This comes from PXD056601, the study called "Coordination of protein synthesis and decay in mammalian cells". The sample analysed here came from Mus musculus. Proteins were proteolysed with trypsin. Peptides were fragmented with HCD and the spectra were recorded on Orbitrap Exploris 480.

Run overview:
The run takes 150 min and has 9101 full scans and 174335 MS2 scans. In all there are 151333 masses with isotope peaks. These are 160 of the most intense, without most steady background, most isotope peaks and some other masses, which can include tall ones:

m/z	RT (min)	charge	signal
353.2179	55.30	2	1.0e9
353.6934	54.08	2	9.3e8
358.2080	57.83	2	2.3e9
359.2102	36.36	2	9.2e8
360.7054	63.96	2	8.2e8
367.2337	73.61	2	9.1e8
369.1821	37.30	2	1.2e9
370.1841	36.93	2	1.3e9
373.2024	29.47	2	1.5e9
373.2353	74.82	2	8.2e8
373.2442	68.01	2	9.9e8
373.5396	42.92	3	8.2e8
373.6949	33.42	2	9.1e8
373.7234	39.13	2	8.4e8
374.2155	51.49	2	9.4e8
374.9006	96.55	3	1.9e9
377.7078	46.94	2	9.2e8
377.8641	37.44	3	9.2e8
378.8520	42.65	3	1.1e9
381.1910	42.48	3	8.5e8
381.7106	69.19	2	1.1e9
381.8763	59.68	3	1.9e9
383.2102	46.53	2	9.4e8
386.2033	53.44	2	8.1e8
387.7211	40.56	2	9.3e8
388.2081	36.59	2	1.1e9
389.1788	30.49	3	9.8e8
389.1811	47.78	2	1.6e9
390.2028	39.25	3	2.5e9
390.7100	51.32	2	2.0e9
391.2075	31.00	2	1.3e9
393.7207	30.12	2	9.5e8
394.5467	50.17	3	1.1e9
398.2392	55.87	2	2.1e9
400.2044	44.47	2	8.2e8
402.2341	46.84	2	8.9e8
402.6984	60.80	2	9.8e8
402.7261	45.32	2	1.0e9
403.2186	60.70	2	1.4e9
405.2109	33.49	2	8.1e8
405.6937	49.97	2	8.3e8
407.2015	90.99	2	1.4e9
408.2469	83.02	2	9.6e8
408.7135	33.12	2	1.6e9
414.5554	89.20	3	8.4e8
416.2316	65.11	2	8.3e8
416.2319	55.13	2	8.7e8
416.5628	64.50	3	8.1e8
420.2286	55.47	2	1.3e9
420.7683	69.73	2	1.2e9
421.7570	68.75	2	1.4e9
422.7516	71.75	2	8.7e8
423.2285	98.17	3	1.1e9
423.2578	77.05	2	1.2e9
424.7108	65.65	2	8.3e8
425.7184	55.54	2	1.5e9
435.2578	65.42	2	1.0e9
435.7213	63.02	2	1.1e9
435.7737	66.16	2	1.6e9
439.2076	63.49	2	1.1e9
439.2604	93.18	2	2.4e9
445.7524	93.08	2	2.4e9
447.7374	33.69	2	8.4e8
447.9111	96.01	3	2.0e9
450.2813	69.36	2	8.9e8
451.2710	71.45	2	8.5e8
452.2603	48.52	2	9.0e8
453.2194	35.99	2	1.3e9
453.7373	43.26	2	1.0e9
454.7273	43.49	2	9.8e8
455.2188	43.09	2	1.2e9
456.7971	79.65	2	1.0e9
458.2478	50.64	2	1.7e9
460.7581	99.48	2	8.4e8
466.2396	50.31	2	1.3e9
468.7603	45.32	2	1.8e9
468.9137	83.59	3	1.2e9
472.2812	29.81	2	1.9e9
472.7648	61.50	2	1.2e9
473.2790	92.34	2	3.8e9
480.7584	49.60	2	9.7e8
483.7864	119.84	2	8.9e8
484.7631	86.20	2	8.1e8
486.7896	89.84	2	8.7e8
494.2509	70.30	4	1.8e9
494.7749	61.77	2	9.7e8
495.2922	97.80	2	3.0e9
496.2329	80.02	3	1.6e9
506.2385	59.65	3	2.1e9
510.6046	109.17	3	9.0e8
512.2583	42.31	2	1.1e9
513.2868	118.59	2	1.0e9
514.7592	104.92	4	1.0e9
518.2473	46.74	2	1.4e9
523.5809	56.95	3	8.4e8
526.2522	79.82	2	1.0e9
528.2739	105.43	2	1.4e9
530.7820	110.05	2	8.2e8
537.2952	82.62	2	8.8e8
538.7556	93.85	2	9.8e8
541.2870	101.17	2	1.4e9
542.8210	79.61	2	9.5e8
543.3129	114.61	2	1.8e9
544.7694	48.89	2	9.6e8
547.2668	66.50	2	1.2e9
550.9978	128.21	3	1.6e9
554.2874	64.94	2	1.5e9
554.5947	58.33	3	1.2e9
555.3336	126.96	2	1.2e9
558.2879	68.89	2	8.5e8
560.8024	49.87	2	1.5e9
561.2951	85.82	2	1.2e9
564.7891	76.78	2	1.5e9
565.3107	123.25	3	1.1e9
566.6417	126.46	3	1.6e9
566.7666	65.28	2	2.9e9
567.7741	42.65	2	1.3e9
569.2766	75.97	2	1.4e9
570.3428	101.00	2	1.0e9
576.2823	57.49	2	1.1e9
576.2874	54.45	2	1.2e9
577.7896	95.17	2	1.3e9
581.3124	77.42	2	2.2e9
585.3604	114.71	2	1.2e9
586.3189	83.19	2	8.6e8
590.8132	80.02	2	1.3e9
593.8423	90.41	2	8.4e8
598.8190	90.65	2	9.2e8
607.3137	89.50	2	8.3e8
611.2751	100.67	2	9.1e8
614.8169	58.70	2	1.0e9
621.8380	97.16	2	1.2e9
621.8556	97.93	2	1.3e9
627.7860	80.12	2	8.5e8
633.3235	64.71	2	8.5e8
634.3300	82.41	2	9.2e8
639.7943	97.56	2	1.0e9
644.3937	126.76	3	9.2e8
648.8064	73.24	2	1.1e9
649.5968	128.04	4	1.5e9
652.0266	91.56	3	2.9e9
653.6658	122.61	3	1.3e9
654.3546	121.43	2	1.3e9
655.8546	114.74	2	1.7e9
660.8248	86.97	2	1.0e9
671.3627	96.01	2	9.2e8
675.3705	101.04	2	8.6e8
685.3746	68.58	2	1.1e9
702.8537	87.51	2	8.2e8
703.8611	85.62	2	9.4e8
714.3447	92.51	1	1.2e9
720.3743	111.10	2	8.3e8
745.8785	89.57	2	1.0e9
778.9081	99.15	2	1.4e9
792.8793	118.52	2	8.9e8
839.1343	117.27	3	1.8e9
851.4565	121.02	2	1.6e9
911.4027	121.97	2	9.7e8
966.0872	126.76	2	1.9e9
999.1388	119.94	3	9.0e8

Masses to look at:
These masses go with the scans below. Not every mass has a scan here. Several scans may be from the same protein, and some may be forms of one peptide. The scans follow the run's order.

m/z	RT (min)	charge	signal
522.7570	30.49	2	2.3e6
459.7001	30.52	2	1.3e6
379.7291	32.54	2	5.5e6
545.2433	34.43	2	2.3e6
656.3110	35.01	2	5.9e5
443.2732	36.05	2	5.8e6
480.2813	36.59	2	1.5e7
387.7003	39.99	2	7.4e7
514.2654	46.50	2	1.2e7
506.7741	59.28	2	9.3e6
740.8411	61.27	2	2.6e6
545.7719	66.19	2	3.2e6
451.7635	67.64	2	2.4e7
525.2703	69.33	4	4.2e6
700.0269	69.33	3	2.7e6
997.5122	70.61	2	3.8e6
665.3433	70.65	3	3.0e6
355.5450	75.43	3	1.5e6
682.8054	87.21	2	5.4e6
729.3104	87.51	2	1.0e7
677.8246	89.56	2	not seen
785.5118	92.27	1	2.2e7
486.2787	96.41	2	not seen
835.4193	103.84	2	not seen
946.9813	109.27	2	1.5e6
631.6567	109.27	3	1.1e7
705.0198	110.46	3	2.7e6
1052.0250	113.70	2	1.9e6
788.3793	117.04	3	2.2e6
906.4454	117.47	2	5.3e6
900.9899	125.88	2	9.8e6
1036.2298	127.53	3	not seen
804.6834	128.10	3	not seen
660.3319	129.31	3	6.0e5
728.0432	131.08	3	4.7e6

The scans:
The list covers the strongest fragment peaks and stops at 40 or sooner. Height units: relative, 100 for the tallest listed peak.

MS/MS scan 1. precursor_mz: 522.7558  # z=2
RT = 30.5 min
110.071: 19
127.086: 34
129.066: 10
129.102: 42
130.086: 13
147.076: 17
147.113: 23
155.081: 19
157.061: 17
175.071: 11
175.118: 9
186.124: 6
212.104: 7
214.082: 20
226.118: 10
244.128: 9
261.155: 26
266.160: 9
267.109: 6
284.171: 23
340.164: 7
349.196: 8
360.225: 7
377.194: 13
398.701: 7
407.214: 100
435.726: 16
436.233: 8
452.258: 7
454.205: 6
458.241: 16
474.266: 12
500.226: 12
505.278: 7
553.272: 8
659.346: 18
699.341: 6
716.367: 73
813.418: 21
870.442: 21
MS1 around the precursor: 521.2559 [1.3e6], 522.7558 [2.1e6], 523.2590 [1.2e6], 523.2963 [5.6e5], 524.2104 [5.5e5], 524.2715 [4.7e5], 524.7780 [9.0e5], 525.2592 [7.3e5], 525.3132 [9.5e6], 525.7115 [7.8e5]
Possible sequences: {"SSGPGGQNVNK": "secure"}
From: Large ribosomal subunit protein mL62 (Mrpl58, Q8R035)
Peak annotations:
407.214  y8(2+)
716.367  y7
129.102  y1-18
127.086  GP-28 internal
261.155  y2
147.113  y1
813.418  y8
870.442  y9
214.082  b3-18
155.081  GP internal
659.346  y6
157.061  b2-18
147.076  a2
435.726  y9(2+)
130.086  y1-17
474.266  y4
175.071  b2
244.128  y2-17
553.272  PGGQNV internal
360.225  y3
212.104  GPG internal
398.701  y8-17(2+)
699.341  y7-17
454.205  PGGQN internal

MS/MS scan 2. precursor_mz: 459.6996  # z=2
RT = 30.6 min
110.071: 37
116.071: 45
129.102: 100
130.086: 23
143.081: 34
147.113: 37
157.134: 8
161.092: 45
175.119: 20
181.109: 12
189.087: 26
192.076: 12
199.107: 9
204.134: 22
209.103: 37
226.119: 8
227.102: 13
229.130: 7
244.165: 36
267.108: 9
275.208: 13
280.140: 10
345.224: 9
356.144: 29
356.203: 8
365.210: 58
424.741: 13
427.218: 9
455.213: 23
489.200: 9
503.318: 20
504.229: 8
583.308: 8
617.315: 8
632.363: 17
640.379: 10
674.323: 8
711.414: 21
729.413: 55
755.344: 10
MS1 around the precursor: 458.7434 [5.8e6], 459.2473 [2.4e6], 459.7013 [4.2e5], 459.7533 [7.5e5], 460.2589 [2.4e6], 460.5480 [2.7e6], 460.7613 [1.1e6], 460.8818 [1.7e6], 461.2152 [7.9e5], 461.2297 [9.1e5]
Possible sequences: {"HEFEDNK": "probable"}
From: C3H1-type domain-containing protein (Zc3h7a, Q3UBH9)
Peak annotations:
129.102  y1-18
110.071  Imm-H
147.113  y1
130.086  y1-17
267.108  b2
Likely co-fragmented peptide: AHAHSLVGK (2+, m/z 460.26): y2 204.134, b2 209.103, b3 280.140, y5 503.318, b5 504.229, b6 617.315, y6 640.379, y7 711.414

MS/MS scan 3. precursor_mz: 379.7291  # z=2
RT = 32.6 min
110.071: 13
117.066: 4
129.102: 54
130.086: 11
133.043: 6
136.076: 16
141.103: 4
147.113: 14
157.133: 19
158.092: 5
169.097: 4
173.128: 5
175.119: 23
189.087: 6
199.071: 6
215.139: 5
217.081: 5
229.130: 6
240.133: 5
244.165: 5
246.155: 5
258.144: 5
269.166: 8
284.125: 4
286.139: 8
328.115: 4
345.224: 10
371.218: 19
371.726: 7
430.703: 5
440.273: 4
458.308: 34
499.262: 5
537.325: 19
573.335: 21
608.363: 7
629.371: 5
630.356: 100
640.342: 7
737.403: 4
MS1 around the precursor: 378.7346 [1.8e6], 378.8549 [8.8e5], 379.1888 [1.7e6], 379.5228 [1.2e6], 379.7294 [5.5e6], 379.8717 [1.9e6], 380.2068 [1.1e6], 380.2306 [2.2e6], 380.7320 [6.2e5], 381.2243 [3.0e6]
Possible sequences: {"KGDIVAR": "secure"}
From: Serine/threonine-protein kinase N2 (Pkn2, Q8BWW9) (or a close relative)
Peak annotations:
630.356  y6
458.308  y4
175.119  y1
573.335  y5
371.218  precursor-17(2+)
345.224  y3
286.139  GDI internal
229.130  y2-17
158.092  y1-17
246.155  y2
284.125  b3-17
169.097  b2-17
Likely co-fragmented peptide: ALESEAPHKR (3+, m/z 379.87): y3 440.273, y4 537.325, y5 608.363, y6 737.403

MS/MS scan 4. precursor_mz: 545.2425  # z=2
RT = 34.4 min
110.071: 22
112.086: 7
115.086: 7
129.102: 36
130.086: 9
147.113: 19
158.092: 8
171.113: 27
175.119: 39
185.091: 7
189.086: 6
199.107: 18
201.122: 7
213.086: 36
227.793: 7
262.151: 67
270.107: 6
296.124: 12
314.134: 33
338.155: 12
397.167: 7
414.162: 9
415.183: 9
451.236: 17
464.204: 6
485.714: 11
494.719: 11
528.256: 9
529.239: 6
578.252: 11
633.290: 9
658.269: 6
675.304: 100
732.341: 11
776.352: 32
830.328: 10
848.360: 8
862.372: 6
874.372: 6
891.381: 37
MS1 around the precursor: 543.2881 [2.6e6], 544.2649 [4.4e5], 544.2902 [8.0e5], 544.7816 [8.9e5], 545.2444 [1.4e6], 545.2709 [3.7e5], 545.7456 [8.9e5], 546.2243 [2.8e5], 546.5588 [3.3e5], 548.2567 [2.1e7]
Possible sequences: {"TPDTPNSDSR": "secure"}
From: Serine/threonine-protein kinase N2 (Pkn2, Q8BWW9)
Peak annotations:
675.304  y6
262.151  y2
175.119  y1
891.381  y8
213.086  PD internal
314.134  b3
776.352  y7
171.113  a2
199.107  b2
338.155  y6(2+)
296.124  b3-18
578.252  y5
494.719  y9(2+)
485.714  y9-18(2+)
415.183  b4
414.162  PNSD internal
158.092  y1-17
185.091  PD-28 internal
397.167  b4-18
112.086  Imm-R-17
464.204  y4

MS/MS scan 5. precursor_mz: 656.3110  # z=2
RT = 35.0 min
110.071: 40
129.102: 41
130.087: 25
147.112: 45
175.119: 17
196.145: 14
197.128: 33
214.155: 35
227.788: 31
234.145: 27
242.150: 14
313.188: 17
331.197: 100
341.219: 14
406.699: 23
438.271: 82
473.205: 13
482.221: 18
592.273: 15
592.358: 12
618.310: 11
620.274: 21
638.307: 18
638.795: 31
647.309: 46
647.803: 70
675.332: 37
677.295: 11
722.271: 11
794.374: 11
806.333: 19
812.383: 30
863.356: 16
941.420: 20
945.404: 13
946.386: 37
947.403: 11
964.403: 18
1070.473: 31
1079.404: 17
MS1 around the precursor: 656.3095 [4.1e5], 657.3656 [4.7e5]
Possible sequences: {"QLEEHGEGTPSK": "secure"}
From: 28S rRNA (cytosine-C(5))-methyltransferase (Nsun5, Q8K4F6)
Peak annotations:
331.197  y3
647.803  precursor-17(2+)
647.309  precursor-18(2+)
147.112  y1
129.102  y1-18
110.071  Imm-H
675.332  y7
214.155  a2
1070.473  y10
812.383  y8
234.145  y2
130.087  y1-17
406.699  y8(2+)
620.274  b5-17
941.420  y9
806.333  b7-17
964.403  b9-17
482.221  b4-18
313.188  y3-18
863.356  b8-17
592.273  y11(2+)
242.150  b2
794.374  y8-18
677.295  b6-17
618.310  y6

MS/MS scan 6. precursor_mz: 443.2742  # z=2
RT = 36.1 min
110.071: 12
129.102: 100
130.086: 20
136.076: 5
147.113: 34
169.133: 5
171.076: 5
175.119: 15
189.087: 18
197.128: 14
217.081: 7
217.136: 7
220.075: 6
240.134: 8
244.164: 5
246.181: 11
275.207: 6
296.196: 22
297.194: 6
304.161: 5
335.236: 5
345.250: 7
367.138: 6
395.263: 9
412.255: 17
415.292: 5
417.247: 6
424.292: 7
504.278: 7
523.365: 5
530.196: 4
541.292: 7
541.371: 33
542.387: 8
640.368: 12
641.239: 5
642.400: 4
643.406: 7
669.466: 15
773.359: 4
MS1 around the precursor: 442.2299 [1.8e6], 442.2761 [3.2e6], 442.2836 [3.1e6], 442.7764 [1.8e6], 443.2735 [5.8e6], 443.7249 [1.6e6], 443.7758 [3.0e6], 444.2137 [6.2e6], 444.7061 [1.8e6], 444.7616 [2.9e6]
Possible sequences: {"SQ[Deamidated]KPVVVK": "secure"}
From: Large ribosomal subunit protein eL28 (Rpl28, P41105)
Peak annotations:
129.102  y1-18
147.113  y1
541.371  y5
296.196  PVV internal
130.086  y1-17
189.087  a2
669.466  y6
640.368  b6
246.181  y2
395.263  PVVV internal
345.250  y3
424.292  KPVV internal
217.081  b2
541.292  b5
335.236  y6(2+)

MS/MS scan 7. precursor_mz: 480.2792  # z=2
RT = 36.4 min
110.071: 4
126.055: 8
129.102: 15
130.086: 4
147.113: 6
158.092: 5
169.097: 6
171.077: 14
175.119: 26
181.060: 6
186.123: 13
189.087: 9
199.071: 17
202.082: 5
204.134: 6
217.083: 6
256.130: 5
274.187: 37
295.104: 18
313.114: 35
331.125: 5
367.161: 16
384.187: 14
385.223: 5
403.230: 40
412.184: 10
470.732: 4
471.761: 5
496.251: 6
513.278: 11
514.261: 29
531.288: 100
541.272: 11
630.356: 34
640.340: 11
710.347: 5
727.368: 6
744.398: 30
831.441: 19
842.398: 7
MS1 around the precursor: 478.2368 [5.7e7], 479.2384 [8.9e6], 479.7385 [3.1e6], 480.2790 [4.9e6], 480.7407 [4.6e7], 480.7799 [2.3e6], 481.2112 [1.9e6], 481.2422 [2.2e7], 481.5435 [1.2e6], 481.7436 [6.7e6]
Possible sequences: {"KGQVELTGK": "probable"}
From: Alkyldihydroxyacetonephosphate synthase, peroxisomal (Agps, Q8C0I1)
Peak annotations:
831.441  y8
129.102  y1-18
186.123  b2
169.097  b2-17
147.113  y1
204.134  y2
471.761  precursor-17(2+)
130.086  y1-17
Likely co-fragmented peptide: ESNVQEVR (2+, m/z 480.74): y1 175.119, b2 217.083, y2 274.187, b3 331.125, y3 403.230, y4 531.288, y5 630.356, y6 744.398

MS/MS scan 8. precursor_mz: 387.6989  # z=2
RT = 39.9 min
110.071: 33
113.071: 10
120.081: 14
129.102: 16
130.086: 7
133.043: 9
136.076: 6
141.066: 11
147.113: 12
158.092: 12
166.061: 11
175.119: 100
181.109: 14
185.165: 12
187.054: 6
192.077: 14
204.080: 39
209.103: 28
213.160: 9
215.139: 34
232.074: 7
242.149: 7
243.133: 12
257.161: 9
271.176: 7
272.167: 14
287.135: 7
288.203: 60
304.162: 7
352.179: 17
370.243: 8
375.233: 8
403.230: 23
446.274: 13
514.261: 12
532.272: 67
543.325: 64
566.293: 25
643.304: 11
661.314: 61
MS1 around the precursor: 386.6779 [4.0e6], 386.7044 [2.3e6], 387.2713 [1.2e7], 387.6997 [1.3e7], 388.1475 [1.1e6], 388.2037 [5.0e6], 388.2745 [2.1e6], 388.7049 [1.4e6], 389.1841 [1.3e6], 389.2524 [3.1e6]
Possible sequences: {"C[Carbamidomethyl]APASIR": "secure"}
From: Alkyldihydroxyacetonephosphate synthase, peroxisomal (Agps, Q8C0I1)
Peak annotations:
175.119  y1
543.325  y5
288.203  y2
204.080  a2
272.167  y5(2+)
446.274  y4
158.092  y1-17
133.043  a1
375.233  y3
271.176  y2-17
232.074  b2

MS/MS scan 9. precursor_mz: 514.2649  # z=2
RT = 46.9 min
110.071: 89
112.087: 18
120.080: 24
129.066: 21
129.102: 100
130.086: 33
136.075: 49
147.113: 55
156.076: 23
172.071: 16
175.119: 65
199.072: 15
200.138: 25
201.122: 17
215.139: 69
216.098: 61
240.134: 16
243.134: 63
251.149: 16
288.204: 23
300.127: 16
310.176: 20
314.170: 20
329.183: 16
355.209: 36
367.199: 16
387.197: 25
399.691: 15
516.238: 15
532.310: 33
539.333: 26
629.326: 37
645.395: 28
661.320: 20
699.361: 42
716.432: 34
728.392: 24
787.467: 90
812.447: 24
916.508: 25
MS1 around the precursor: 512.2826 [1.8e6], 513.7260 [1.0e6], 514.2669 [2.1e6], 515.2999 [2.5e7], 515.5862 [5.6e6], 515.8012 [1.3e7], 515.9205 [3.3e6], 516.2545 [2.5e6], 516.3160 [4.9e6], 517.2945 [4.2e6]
Possible sequences: {"NGQVIEPDR": "probable"}
From: C3H1-type domain-containing protein (Zc3h7a, Q3UBH9)
Peak annotations:
175.119  y1
629.326  y5
387.197  y3
728.392  y6
112.087  Imm-R-17
172.071  b2
300.127  b3
516.238  y4

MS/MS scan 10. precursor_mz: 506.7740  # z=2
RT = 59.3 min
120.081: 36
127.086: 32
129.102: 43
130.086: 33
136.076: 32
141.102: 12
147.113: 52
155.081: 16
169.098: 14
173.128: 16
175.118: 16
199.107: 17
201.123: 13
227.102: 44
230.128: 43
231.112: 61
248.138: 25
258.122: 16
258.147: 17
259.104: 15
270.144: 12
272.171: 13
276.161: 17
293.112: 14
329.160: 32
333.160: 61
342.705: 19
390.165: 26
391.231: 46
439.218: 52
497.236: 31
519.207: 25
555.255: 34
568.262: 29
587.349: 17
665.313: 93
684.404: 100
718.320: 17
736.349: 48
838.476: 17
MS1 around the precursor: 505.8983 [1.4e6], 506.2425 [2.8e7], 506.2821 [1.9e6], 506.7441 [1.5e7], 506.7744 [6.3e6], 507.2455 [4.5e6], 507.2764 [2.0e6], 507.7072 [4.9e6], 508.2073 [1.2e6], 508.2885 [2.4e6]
Possible sequences: {"SSGPPTTIPR": "secure"}
From: 2-oxoglutarate dehydrogenase-like, mitochondrial (Ogdhl, B2RXT3)
Peak annotations:
684.404  y6
391.231  y7(2+)
342.705  y6(2+)
838.476  y8
587.349  y5
175.118  y1
272.171  y2
Likely co-fragmented peptide: QFAPEYEK (2+, m/z 506.24): y1 147.113, y3 439.218, y4 568.262, y5 665.313, y6 736.349

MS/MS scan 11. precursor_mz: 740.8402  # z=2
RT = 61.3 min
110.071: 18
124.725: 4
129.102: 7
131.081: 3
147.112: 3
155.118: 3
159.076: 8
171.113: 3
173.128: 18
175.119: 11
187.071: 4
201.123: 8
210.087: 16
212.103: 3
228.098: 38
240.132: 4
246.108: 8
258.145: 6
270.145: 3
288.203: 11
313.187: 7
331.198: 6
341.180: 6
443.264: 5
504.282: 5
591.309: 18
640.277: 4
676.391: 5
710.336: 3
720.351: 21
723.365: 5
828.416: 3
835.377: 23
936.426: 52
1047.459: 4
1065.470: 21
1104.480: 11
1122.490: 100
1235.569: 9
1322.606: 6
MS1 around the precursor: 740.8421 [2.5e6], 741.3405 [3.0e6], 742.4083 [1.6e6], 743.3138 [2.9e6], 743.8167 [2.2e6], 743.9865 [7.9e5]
Possible sequences: {"ASSLGETDESSELR": "secure"}
From: Serine/threonine-protein kinase N2 (Pkn2, Q8BWW9)
Peak annotations:
1122.490  y10
936.426  y8
228.098  b3-18
835.377  y7
1065.470  y9
720.351  y6
173.128  SL-28 internal
591.309  y5
175.119  y1
288.203  y2
1104.480  y10-18
1235.569  y11
246.108  b3
201.123  SL internal
159.076  b2
258.145  SLG internal
341.180  b4-18
1322.606  y12
504.282  y4
187.071  GE internal
240.132  SLG-18 internal
1047.459  y9-18
171.113  LG internal
131.081  a2

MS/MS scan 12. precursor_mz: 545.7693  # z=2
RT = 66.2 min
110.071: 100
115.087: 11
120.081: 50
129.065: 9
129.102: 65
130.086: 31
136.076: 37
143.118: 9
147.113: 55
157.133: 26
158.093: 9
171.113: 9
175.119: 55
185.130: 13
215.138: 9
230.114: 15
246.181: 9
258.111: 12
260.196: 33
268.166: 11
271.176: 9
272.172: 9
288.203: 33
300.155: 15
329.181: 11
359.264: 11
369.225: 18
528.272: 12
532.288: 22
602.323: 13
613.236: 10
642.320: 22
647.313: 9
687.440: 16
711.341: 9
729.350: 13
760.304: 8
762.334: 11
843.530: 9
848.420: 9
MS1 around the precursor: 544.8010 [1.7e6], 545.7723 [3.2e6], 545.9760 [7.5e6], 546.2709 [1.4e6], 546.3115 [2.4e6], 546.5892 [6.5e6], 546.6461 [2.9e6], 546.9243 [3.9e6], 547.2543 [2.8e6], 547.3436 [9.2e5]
Possible sequences: {"HTNEMFAIK": "secure"}
From: Serine/threonine-protein kinase N2 (Pkn2, Q8BWW9)
Peak annotations:
110.071  Imm-H
129.102  y1-18
147.113  y1
120.081  Imm-F
260.196  y2
130.086  y1-17
613.236  b5
760.304  b6
Likely co-fragmented peptide: ARPTTDSFDDYPPR (3+, m/z 546.59): y1 175.119, y2 272.172, y3 369.225, y4 532.288, b6 642.320, y5 647.313, b7 729.350

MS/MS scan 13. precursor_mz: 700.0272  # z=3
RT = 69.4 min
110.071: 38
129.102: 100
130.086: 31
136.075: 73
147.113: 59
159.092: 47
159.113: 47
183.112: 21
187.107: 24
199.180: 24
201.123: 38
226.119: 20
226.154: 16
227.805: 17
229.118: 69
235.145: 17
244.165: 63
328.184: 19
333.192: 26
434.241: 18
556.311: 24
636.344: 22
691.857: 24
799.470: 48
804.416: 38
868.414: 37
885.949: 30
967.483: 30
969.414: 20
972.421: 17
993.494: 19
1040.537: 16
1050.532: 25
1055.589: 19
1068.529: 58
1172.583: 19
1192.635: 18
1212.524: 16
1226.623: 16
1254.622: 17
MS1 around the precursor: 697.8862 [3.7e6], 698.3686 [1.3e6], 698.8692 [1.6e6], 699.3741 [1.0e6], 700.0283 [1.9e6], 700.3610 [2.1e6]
Possible sequences: {"LDVYTQWHQQPQTTKPK": "secure"}
From: Palladin (Palld, Q9ET54)
Peak annotations:
129.102  y1-18
136.075  Imm-Y
229.118  b2
244.165  y2
147.113  y1
799.470  y7
159.092  Imm-W
110.071  Imm-H
804.416  y13(2+)
201.123  a2
130.086  y1-17
967.483  b16-18(2+)
885.949  y14(2+)
556.311  PQTTK internal
226.119  QP internal
1055.589  y9
328.184  b3
1192.635  y10
226.154  y2-18

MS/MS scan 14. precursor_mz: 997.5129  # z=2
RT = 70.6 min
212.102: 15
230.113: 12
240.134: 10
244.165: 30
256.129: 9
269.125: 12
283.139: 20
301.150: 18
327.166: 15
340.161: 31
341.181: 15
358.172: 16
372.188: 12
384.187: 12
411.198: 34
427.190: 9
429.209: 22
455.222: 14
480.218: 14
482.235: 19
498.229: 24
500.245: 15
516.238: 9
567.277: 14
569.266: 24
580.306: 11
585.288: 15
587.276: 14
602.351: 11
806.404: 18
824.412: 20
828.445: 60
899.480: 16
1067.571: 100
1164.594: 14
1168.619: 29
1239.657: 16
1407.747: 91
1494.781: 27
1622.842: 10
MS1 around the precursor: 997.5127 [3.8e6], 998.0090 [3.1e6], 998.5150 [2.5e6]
Possible sequences: {"AASAAGASPAATPAAPESGTIPK": "secure"}
From: Alkyldihydroxyacetonephosphate synthase, peroxisomal (Agps, Q8C0I1)
Peak annotations:
1067.571  y11
1407.747  y15
828.445  y8
411.198  b6-18
244.165  y2
1168.619  y12
1494.781  y16
569.266  b8-18
429.209  b6
283.139  b4-18
482.235  b7-18
301.150  b4
899.480  y9
1239.657  y13
327.166  ASPA internal
500.245  b7
585.288  PESGTI internal
212.102  b3-18
341.181  PAAT internal
587.276  b8
230.113  b3
372.188  b5
602.351  y6
240.134  PAA internal
1622.842  y18
256.129  ASP internal

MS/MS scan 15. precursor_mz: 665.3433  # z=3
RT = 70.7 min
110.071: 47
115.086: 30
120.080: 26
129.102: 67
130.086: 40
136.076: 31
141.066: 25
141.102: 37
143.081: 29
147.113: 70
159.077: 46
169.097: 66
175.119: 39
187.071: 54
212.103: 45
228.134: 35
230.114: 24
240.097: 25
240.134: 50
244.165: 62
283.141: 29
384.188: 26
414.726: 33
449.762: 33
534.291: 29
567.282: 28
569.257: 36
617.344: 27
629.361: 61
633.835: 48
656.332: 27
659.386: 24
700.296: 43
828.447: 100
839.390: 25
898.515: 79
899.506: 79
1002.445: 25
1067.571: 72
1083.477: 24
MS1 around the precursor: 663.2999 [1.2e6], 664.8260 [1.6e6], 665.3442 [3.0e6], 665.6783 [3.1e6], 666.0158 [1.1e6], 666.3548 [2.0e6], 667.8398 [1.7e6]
The same neutral mass as scan 14, in a different charge state and at about the same time. Shared peaks include scan 14's b3, y2, y8 and y11.
Possible sequences: {"AASAAGASPAATPAAPESGTIPK": "probable"}
From: Alkyldihydroxyacetonephosphate synthase, peroxisomal (Agps, Q8C0I1)
Peak annotations:
828.447  y8
1067.571  y11
147.113  y1
129.102  y1-18
244.165  y2
240.134  PAA internal
212.103  b3-18
130.086  y1-17
414.726  y8(2+)
115.086  a2
283.141  b4-18
143.081  b2
534.291  y11(2+)
230.114  b3

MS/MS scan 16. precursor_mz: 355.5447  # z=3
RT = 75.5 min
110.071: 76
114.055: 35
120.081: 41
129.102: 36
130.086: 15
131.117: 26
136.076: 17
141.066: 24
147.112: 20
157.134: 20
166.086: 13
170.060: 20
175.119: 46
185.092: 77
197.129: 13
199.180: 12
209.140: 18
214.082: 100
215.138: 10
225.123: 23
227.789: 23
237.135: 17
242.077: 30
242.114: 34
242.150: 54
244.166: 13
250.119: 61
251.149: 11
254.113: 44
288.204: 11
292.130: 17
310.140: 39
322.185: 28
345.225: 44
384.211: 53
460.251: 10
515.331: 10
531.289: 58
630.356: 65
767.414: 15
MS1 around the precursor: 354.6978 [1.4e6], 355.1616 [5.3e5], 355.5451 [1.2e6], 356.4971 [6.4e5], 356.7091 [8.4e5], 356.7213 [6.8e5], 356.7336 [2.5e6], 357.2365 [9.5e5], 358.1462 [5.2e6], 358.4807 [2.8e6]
Possible sequences: {"IALHVADGLR": "secure"}
From: Leucine-rich repeat serine/threonine-protein kinase 2 (Lrrk2, Q5S006)
Peak annotations:
110.071  Imm-H
630.356  y6
531.289  y5
384.211  y7(2+)
175.119  y1
345.225  y3
322.185  ALH internal
157.134  a2
767.414  y7
288.204  y2
460.251  y4

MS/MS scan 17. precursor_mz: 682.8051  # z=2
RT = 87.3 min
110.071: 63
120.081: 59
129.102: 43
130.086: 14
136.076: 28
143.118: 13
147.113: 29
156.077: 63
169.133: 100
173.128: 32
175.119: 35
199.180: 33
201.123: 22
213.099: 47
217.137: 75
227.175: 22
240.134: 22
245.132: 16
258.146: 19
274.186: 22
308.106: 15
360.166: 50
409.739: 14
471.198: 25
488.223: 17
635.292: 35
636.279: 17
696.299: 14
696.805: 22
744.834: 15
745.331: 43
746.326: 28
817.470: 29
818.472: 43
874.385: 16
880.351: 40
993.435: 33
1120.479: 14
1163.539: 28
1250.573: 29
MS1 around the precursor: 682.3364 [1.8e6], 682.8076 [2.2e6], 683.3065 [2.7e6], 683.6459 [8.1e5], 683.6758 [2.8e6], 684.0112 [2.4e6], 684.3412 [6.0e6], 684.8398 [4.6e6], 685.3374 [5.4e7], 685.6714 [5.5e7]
Possible sequences: {"LMDNQQFQFGH": "secure"}
From: Alkyldihydroxyacetonephosphate synthase, peroxisomal (Agps, Q8C0I1)
Peak annotations:
217.137  a2
110.071  Imm-H
156.077  y1
120.081  Imm-F
213.099  y2
635.292  y5
746.326  y6-17
471.198  y4-17
488.223  y4
874.385  y7-17
245.132  b2
1120.479  y9

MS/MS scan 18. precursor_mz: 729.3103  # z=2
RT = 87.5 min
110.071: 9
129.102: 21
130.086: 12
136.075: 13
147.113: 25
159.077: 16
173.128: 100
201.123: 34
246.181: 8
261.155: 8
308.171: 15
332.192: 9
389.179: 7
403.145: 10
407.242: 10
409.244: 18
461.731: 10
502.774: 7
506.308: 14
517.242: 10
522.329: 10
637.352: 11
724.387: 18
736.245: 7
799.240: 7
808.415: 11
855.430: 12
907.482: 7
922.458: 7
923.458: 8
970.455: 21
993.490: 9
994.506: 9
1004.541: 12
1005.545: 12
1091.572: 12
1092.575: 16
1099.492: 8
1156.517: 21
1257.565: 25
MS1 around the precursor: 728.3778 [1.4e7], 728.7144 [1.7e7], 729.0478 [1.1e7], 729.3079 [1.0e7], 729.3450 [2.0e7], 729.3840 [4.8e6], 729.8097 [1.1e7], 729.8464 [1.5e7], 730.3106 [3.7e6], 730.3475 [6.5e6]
Possible sequences: {"LAPDYDALDVANK with an iron(III) ion in place of three protons (+52.911 Da) (unlocalised)": "uncertain"}
From: Large ribosomal subunit protein uL23 (Rpl23a, P62751), if the peptide is right
Peak annotations:
147.113  y1
129.102  y1-18
136.075  Imm-Y
130.086  y1-17
332.192  y3
261.155  y2
799.240  b7

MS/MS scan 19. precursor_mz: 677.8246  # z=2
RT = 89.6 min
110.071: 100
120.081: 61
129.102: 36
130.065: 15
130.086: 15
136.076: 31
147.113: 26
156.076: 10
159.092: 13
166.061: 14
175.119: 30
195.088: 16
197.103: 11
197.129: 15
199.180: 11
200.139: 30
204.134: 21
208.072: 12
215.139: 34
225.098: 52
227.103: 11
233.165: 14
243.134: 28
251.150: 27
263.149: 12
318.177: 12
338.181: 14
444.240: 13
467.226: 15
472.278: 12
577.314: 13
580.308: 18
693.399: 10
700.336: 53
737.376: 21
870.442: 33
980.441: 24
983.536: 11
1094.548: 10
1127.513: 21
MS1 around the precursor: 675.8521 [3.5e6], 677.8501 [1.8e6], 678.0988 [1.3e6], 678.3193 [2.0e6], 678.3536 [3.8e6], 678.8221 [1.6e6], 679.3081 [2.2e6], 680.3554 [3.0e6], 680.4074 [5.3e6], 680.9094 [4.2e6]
Possible sequences: {"NLFNEGNDIYR": "probable"}
From: C3H1-type domain-containing protein (Zc3h7a, Q3UBH9)
Peak annotations:
120.081  Imm-F
136.076  Imm-Y
200.139  a2
175.119  y1
980.441  y8
1127.513  y9
338.181  y2

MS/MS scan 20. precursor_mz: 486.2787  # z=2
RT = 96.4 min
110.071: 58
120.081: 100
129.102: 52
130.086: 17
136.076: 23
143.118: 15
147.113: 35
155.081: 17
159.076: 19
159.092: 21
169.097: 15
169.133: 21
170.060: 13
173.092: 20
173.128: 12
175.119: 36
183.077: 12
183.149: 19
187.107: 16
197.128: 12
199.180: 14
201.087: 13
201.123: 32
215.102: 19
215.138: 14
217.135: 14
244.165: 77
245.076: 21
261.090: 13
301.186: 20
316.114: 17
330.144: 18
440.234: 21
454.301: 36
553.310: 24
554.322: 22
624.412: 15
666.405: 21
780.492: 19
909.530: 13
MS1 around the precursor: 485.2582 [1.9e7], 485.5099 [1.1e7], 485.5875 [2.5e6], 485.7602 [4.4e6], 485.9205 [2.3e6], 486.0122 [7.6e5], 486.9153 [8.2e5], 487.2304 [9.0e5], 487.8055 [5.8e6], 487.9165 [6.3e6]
Possible sequences: {"EAFAVPLPK": "secure"}
From: UPF0415 protein C7orf25 homolog (Q91WD4)
Peak annotations:
120.081  Imm-F
244.165  y2
129.102  y1-18
454.301  y4
147.113  y1
173.092  a2
330.144  b3-18
130.086  y1-17
624.412  y6
201.087  b2
183.077  b2-18

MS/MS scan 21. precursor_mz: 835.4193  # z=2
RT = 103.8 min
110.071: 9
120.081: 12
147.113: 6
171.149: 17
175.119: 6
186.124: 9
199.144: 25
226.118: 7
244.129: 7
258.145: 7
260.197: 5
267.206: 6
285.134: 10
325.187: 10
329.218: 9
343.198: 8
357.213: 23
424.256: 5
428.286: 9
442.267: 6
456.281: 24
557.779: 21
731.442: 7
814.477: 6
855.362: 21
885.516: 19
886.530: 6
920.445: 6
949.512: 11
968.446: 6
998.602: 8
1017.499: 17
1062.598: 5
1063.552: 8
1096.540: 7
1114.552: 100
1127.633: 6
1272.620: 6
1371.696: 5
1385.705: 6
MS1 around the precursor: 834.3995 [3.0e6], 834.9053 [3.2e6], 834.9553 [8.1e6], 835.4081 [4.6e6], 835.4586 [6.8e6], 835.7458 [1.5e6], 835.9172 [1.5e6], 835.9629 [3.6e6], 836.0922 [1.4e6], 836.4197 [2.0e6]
Possible sequences: {"FHLASADWIEEPVR": "probable"}
From: Large ribosomal subunit protein mL62 (Mrpl58, Q8R035)
Peak annotations:
1114.552  y9
557.779  y9(2+)
120.081  Imm-F
285.134  b2
110.071  Imm-H
343.198  LASA internal
1096.540  y9-18
175.119  y1
1272.620  y11
1385.705  y12
Likely co-fragmented peptide: VVVSGLPPSGSWQDLK (2+, m/z 834.95): y1 147.113, b2 199.144, y2 260.197, b5 442.267, y8 920.445, y9 1017.499, y13 1371.696

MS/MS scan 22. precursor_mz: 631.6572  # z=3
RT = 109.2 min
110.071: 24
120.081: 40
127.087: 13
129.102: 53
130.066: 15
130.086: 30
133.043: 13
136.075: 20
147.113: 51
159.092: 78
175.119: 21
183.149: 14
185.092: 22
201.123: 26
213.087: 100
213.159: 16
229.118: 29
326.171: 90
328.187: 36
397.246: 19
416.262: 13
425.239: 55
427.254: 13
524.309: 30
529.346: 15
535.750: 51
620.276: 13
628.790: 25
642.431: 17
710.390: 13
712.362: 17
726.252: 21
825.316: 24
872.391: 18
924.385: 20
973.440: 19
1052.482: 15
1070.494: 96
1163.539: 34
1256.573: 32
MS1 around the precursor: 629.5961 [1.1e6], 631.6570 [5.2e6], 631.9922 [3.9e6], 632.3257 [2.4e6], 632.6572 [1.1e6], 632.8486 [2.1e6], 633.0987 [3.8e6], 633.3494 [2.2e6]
Possible sequences: {"IPDIVVWPTC[Carbamidomethyl]HDDVVK": "probable"}
From: Alkyldihydroxyacetonephosphate synthase, peroxisomal (Agps, Q8C0I1)
Peak annotations:
213.087  PD internal
1070.494  y9
326.171  b3
159.092  Imm-W
425.239  PDIV internal
129.102  y1-18
535.750  y9(2+)
147.113  y1
328.187  DIV internal
1256.573  y10
130.086  y1-17
524.309  PDIVV internal
229.118  DI internal
201.123  DI-28 internal
628.790  y10(2+)
110.071  Imm-H
185.092  PD-28 internal
726.252  PTC[Carbamidomethyl]HDD internal
973.440  y8
872.391  y7
712.362  y6
213.159  IV internal
1052.482  y9-18
183.149  a2
427.254  DIVV internal
133.043  Imm-C(cam)
620.276  y10-17(2+)
710.390  PDIVVW internal

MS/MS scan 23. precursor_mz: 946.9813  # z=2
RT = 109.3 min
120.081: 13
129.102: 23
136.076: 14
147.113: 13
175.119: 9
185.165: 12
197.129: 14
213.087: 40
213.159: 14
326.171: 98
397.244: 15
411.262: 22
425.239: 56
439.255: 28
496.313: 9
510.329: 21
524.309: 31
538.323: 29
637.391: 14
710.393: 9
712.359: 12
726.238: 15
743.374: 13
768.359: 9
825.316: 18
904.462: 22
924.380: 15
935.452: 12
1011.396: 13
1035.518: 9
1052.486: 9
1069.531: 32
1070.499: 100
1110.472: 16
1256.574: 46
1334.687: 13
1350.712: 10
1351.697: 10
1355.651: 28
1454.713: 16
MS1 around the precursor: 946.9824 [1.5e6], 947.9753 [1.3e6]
Same neutral mass as scan 22, in a different charge state and at about the same time. Shared peaks include scan 22's b3, y1, y6, y9 and y10.
Possible sequences: {"IPDIVVWPTC[Carbamidomethyl]HDDVVK": "probable"}
From: Alkyldihydroxyacetonephosphate synthase, peroxisomal (Agps, Q8C0I1)
Peak annotations:
1070.499  y9
326.171  b3
425.239  PDIV internal
1256.574  y10
213.087  PD internal
524.309  PDIVV internal
538.323  b5
439.255  b4
1355.651  y11
129.102  y1-18
411.262  a4
510.329  a5
1454.713  y12
637.391  b6
213.159  IV internal
147.113  y1
712.359  y6
185.165  IV-28 internal
1052.486  y9-18

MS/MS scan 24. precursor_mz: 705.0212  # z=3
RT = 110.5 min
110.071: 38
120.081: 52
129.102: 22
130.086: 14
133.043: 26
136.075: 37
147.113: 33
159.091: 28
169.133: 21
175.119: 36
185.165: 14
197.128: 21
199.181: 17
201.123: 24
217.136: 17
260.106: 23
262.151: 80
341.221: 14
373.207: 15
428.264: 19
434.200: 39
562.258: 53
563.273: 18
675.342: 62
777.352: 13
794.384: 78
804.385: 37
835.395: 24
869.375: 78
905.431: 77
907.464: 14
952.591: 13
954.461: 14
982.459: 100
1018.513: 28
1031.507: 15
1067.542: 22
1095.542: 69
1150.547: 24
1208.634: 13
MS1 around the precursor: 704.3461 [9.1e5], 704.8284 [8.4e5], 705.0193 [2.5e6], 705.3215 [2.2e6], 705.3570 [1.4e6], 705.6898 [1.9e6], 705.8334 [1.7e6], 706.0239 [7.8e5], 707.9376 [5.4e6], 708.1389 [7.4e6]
Possible sequences: {"[Acetyl]-ASNPDRGEILLTELQGDSR": "secure"}
From: Serine/threonine-protein kinase N2 (Pkn2, Q8BWW9)
Peak annotations:
982.459  b9
262.151  y2
869.375  b8
905.431  y8
1095.542  b10
675.342  y6
562.258  y5
434.200  y4
804.385  y7
175.119  y1
1018.513  y9
1067.542  a10
954.461  a9
1208.634  b11

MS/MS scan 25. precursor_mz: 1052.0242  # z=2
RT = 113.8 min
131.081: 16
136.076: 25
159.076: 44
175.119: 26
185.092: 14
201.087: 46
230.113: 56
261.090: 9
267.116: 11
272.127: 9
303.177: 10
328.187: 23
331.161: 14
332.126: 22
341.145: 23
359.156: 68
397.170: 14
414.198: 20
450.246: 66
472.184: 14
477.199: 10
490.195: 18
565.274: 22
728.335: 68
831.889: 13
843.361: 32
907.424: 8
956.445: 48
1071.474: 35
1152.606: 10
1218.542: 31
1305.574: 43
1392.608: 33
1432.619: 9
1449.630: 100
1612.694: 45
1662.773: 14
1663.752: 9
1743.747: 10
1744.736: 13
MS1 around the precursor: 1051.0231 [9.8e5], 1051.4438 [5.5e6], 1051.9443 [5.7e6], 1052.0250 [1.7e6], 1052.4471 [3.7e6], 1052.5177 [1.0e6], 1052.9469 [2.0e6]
Possible sequences: {"VLDIPGQGSETVFNIENDR": "uncertain"}
From: Serine/threonine-protein kinase N2 (Pkn2, Q8BWW9), if the peptide is right
Peak annotations:
175.119  y1
328.187  b3
1662.773  y15
831.889  y15(2+)
907.424  y7
Likely co-fragmented peptide: SAAEMYGSSFDLDYDFQR (2+, m/z 1051.44): b2 159.076, b3 230.113, y2 303.177, b4 359.156, y3 450.246, b5 490.195, y4 565.274, y5 728.335, y6 843.361, y7 956.445, y8 1071.474, y9 1218.542, y10 1305.574, y11 1392.608, y12 1449.630, y13 1612.694

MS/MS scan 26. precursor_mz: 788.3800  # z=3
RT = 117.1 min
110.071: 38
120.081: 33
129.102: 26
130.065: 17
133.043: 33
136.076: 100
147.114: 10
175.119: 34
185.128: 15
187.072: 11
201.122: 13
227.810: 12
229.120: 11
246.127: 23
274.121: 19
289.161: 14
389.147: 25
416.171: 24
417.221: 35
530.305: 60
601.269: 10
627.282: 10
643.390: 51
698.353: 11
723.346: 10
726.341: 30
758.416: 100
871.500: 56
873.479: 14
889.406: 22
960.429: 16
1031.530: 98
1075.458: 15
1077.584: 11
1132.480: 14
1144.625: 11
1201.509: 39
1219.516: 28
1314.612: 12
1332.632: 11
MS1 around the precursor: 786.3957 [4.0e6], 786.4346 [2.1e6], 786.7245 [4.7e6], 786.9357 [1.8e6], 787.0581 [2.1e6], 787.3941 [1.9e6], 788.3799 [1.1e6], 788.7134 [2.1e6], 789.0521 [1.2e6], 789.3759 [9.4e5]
Possible sequences: {"MFHPNVYADGSIC[Carbamidomethyl]LDILQNR": "secure"}
From: Ubiquitin-conjugating enzyme E2 A (Ube2a, Q9Z255) (or a close relative)
Peak annotations:
136.076  Imm-Y
758.416  y6
1031.530  y8
530.305  y4
871.500  y7
643.390  y5
1201.509  b11-18
110.071  Imm-H
417.221  y3
175.119  y1
120.081  Imm-F
133.043  Imm-C(cam)
726.341  b6
1219.516  b11
389.147  C[Carbamidomethyl]LD internal
416.171  b3
246.127  IC[Carbamidomethyl]-28 internal
889.406  b7
274.121  IC[Carbamidomethyl] internal
960.429  b8
1075.458  b9
289.161  y2
1132.480  b10
201.122  SI internal
1314.612  b12-18
1144.625  y9
229.120  LD internal
187.072  AD internal
601.269  b11-18(2+)
627.282  b5

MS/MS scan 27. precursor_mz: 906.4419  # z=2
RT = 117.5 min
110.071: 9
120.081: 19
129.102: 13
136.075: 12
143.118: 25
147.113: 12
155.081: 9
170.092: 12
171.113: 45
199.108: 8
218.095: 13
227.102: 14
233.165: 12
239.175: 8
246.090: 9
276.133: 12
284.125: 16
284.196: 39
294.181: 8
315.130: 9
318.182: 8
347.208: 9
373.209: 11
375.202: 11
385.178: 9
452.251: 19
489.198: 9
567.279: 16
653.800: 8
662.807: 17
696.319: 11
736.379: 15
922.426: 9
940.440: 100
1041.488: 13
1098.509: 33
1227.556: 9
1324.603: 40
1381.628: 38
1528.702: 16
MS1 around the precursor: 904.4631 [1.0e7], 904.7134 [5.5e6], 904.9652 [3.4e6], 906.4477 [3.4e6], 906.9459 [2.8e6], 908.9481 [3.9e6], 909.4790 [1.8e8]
Possible sequences: {"AVIFGPEGTPFEDGTFK": "secure"}
From: Ubiquitin-conjugating enzyme E2 A (Ube2a, Q9Z255) (or a close relative)
Peak annotations:
940.440  y8
171.113  b2
1324.603  y12
284.196  b3
1381.628  y13
1098.509  y10
143.118  a2
452.251  y4
120.081  Imm-F
662.807  y12(2+)
567.279  y5
284.125  GPE internal
1528.702  y14
227.102  PE internal
129.102  y1-18
1041.488  y9
147.113  y1
696.319  y6
489.198  PFED internal
922.426  y8-18
155.081  GP internal
1227.556  y11
294.181  y2
199.108  TP internal
653.800  y12-18(2+)
318.182  IFG internal

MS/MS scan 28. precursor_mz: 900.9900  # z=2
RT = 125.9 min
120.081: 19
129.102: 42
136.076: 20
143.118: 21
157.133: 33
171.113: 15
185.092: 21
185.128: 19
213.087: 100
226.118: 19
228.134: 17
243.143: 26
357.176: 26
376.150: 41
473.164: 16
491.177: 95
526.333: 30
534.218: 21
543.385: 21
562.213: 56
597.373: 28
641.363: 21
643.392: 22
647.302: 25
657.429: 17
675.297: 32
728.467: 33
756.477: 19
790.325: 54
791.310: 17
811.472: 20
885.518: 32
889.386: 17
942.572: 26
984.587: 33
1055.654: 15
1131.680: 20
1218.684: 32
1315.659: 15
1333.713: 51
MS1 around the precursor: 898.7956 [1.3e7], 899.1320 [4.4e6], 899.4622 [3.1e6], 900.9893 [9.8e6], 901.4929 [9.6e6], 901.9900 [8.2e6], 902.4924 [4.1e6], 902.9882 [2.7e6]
Possible sequences: {"LAPDYDALDVANKIGII": "probable"}
From: Large ribosomal subunit protein uL23 (Rpl23a, P62751)
Peak annotations:
157.133  a2
728.467  y7
675.297  b6
942.572  y9
647.302  a6
543.385  y5
136.076  Imm-Y
185.128  b2
657.429  y6
1055.654  y10

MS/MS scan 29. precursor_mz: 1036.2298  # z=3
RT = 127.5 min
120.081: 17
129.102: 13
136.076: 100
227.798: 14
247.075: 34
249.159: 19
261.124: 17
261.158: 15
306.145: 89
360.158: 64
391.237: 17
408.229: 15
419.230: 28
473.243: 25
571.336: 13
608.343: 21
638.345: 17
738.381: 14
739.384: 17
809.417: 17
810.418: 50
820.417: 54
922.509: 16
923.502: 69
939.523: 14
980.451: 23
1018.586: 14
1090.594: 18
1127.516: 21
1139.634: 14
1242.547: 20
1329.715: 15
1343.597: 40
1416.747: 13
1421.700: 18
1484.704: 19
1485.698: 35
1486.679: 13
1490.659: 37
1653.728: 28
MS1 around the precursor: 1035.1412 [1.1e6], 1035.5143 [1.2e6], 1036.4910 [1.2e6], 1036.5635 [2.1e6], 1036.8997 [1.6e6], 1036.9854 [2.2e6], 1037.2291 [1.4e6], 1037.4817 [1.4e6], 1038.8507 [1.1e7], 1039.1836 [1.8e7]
Possible sequences: {"LHTVPEAQTLPAAPDLEALSLSTLYSIQK": "uncertain"}
From: RING finger protein unkempt homolog (Unk, Q8BL48), if the peptide is right
Peak annotations:
136.076  Imm-Y
1090.594  b10
638.345  y5
1329.715  b13
939.523  y8
1139.634  y10
129.102  y1-18
1416.747  b27(2+)

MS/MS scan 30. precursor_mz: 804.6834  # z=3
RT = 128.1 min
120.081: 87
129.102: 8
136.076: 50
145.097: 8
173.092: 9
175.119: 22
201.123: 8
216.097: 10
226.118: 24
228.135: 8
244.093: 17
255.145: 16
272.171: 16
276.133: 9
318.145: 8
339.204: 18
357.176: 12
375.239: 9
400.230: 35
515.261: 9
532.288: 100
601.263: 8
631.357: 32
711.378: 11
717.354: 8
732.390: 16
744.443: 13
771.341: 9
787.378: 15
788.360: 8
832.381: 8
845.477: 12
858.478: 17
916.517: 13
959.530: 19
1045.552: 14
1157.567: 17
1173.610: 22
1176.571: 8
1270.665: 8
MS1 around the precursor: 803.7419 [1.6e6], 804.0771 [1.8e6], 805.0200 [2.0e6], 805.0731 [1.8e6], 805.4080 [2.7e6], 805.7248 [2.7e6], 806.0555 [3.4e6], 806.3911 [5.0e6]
Possible sequences: none found
Part of the spectrum fits: FDGALNVDLTEFQTNLVPYPR (3+, m/z 803.74): y1 175.119, y2 272.171, y4 532.288, y5 631.357, b7 717.354, y6 744.443, b8 832.381, y7 858.478, y8 959.530

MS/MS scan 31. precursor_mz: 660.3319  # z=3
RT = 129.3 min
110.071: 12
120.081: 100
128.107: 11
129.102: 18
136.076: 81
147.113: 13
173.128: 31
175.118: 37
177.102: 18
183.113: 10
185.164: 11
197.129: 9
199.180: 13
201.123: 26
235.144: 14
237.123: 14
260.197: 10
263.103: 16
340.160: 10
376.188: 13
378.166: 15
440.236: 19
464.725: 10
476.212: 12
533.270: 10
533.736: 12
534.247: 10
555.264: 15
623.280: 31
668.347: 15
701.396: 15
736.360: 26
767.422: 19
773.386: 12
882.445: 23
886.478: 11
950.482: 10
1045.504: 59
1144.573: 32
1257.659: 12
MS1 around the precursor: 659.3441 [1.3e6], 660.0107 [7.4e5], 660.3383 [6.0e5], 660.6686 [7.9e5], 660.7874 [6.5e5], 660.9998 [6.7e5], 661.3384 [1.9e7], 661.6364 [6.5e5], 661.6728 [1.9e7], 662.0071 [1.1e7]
Possible sequences: {"GFDPNQISVATLLFEGDR": "probable"}
From: Alkyldihydroxyacetonephosphate synthase, peroxisomal (Agps, Q8C0I1)
Peak annotations:
120.081  Imm-F
175.118  y1
623.280  y5
736.360  y6
177.102  a2
476.212  y4
773.386  y14-17(2+)
950.482  y8
340.160  PNQ internal

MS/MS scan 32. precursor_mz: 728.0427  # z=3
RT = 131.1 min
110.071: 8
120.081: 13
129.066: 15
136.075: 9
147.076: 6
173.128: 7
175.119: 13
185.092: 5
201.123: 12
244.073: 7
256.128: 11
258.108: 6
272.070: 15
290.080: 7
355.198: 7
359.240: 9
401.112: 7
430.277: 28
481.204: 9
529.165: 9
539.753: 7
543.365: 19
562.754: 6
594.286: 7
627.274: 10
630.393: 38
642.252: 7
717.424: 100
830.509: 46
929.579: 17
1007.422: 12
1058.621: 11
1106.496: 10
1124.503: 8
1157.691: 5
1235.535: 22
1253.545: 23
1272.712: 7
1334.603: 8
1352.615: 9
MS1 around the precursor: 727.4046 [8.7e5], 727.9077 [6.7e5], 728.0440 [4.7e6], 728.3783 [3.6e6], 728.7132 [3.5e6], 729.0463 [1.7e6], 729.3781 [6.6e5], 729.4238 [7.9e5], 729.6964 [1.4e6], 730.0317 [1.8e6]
Possible sequences: {"EC[Carbamidomethyl]EQILHDVEVLSSLALAR": "secure"}
From: Alpha-mannosidase 2C1 (Man2c1, Q91W89)
Peak annotations:
717.424  y7
830.509  y8
630.393  y6
430.277  y4
1253.545  b10
1235.535  b10-18
543.365  y5
929.579  y9
272.070  b2-18
175.119  y1
1007.422  b8-18
201.123  LS internal
1058.621  y10
1106.496  b9-18
627.274  b10(2+)
359.240  y3
1352.615  b11
481.204  HDVE internal
110.071  Imm-H
1334.603  b11-18
1124.503  b9
401.112  b3-18
290.080  b2
173.128  LS-28 internal
642.252  b5-18
1272.712  y12
258.108  EQ internal
562.754  b9(2+)
1157.691  y11

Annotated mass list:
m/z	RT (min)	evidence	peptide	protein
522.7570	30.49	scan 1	SSGPGGQNVNK	Mrpl58
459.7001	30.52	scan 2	HEFEDNK	Zc3h7a
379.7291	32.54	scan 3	KGDIVAR	Pkn2 (or a close relative)
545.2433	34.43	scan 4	TPDTPNSDSR	Pkn2
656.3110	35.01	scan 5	QLEEHGEGTPSK	Nsun5
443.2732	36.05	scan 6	SQ[Deamidated]KPVVVK	Rpl28
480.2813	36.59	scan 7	KGQVELTGK	Agps
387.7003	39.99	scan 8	C[Carbamidomethyl]APASIR	Agps
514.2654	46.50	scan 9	NGQVIEPDR	Zc3h7a
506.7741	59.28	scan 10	SSGPPTTIPR	Ogdhl
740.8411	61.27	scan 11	ASSLGETDESSELR	Pkn2
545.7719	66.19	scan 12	HTNEMFAIK	Pkn2
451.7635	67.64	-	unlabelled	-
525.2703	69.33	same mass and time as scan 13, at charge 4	LDVYTQWHQQPQTTKPK	Palld
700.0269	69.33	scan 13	LDVYTQWHQQPQTTKPK	Palld
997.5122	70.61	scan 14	AASAAGASPAATPAAPESGTIPK	Agps
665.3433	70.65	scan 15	AASAAGASPAATPAAPESGTIPK	Agps
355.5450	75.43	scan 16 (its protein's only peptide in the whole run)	IALHVADGLR	Lrrk2 (rests on one peptide)
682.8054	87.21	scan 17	LMDNQQFQFGH	Agps
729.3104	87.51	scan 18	LAPDYDALDVANK plus an iron(III) ion in place of three protons (+52.911 Da), site not determined (only a guess)	Rpl23a, if the peptide is right
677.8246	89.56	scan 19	NLFNEGNDIYR	Zc3h7a
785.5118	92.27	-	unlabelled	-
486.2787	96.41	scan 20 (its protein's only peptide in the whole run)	EAFAVPLPK	UPF0415 protein C7orf25 homolog (Q91WD4) (rests on one peptide)
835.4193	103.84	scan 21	FHLASADWIEEPVR	Mrpl58
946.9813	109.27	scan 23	IPDIVVWPTC[Carbamidomethyl]HDDVVK	Agps
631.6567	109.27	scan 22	IPDIVVWPTC[Carbamidomethyl]HDDVVK	Agps
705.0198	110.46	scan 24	[Acetyl]-ASNPDRGEILLTELQGDSR	Pkn2
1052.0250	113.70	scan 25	VLDIPGQGSETVFNIENDR (uncertain)	Pkn2, if the peptide is right
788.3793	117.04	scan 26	MFHPNVYADGSIC[Carbamidomethyl]LDILQNR	Ube2a (or a close relative)
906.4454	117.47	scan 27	AVIFGPEGTPFEDGTFK	Ube2a (or a close relative)
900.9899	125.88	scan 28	LAPDYDALDVANKIGII	Rpl23a
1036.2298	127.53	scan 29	LHTVPEAQTLPAAPDLEALSLSTLYSIQK (uncertain)	Unk, if the peptide is right
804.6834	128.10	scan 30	unlabelled	-
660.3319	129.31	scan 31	GFDPNQISVATLLFEGDR	Agps
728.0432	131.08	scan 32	EC[Carbamidomethyl]EQILHDVEVLSSLALAR	Man2c1

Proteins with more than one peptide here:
- Scans 1 and 21: 2 peptides of Large ribosomal subunit protein mL62 (Mrpl58, Q8R035). These scans cover residues 84-94 and 103-116 of its 206 residues.
- Scans 2, 9 and 19: 3 peptides of C3H1-type domain-containing protein (Zc3h7a, Q3UBH9). These scans cover residues 45-55, 600-606 and 717-725 of its 970 residues.
- Scans 3, 4, 11, 12 and 24: 5 peptides of Serine/threonine-protein kinase N2 (Pkn2, Q8BWW9). These scans cover residues 2-20, 121-130, 580-593, 677-685 and 689-695 of its 983 residues. 1 of the peptides could also come from a close relative. Scan 25 may belong here too.
- Scans 7, 8, 14, 15, 17, 22, 23 and 31: 6 peptides of Alkyldihydroxyacetonephosphate synthase, peroxisomal (Agps, Q8C0I1). These scans cover residues 50-72, 95-103, 192-207, 400-417 and 444-461 of its 645 residues.
- Scans 26 and 27: 2 peptides of Ubiquitin-conjugating enzyme E2 A (Ube2a, Q9Z255). These scans cover residues 38-54 and 76-95 of its 152 residues. Each could also come from a close relative.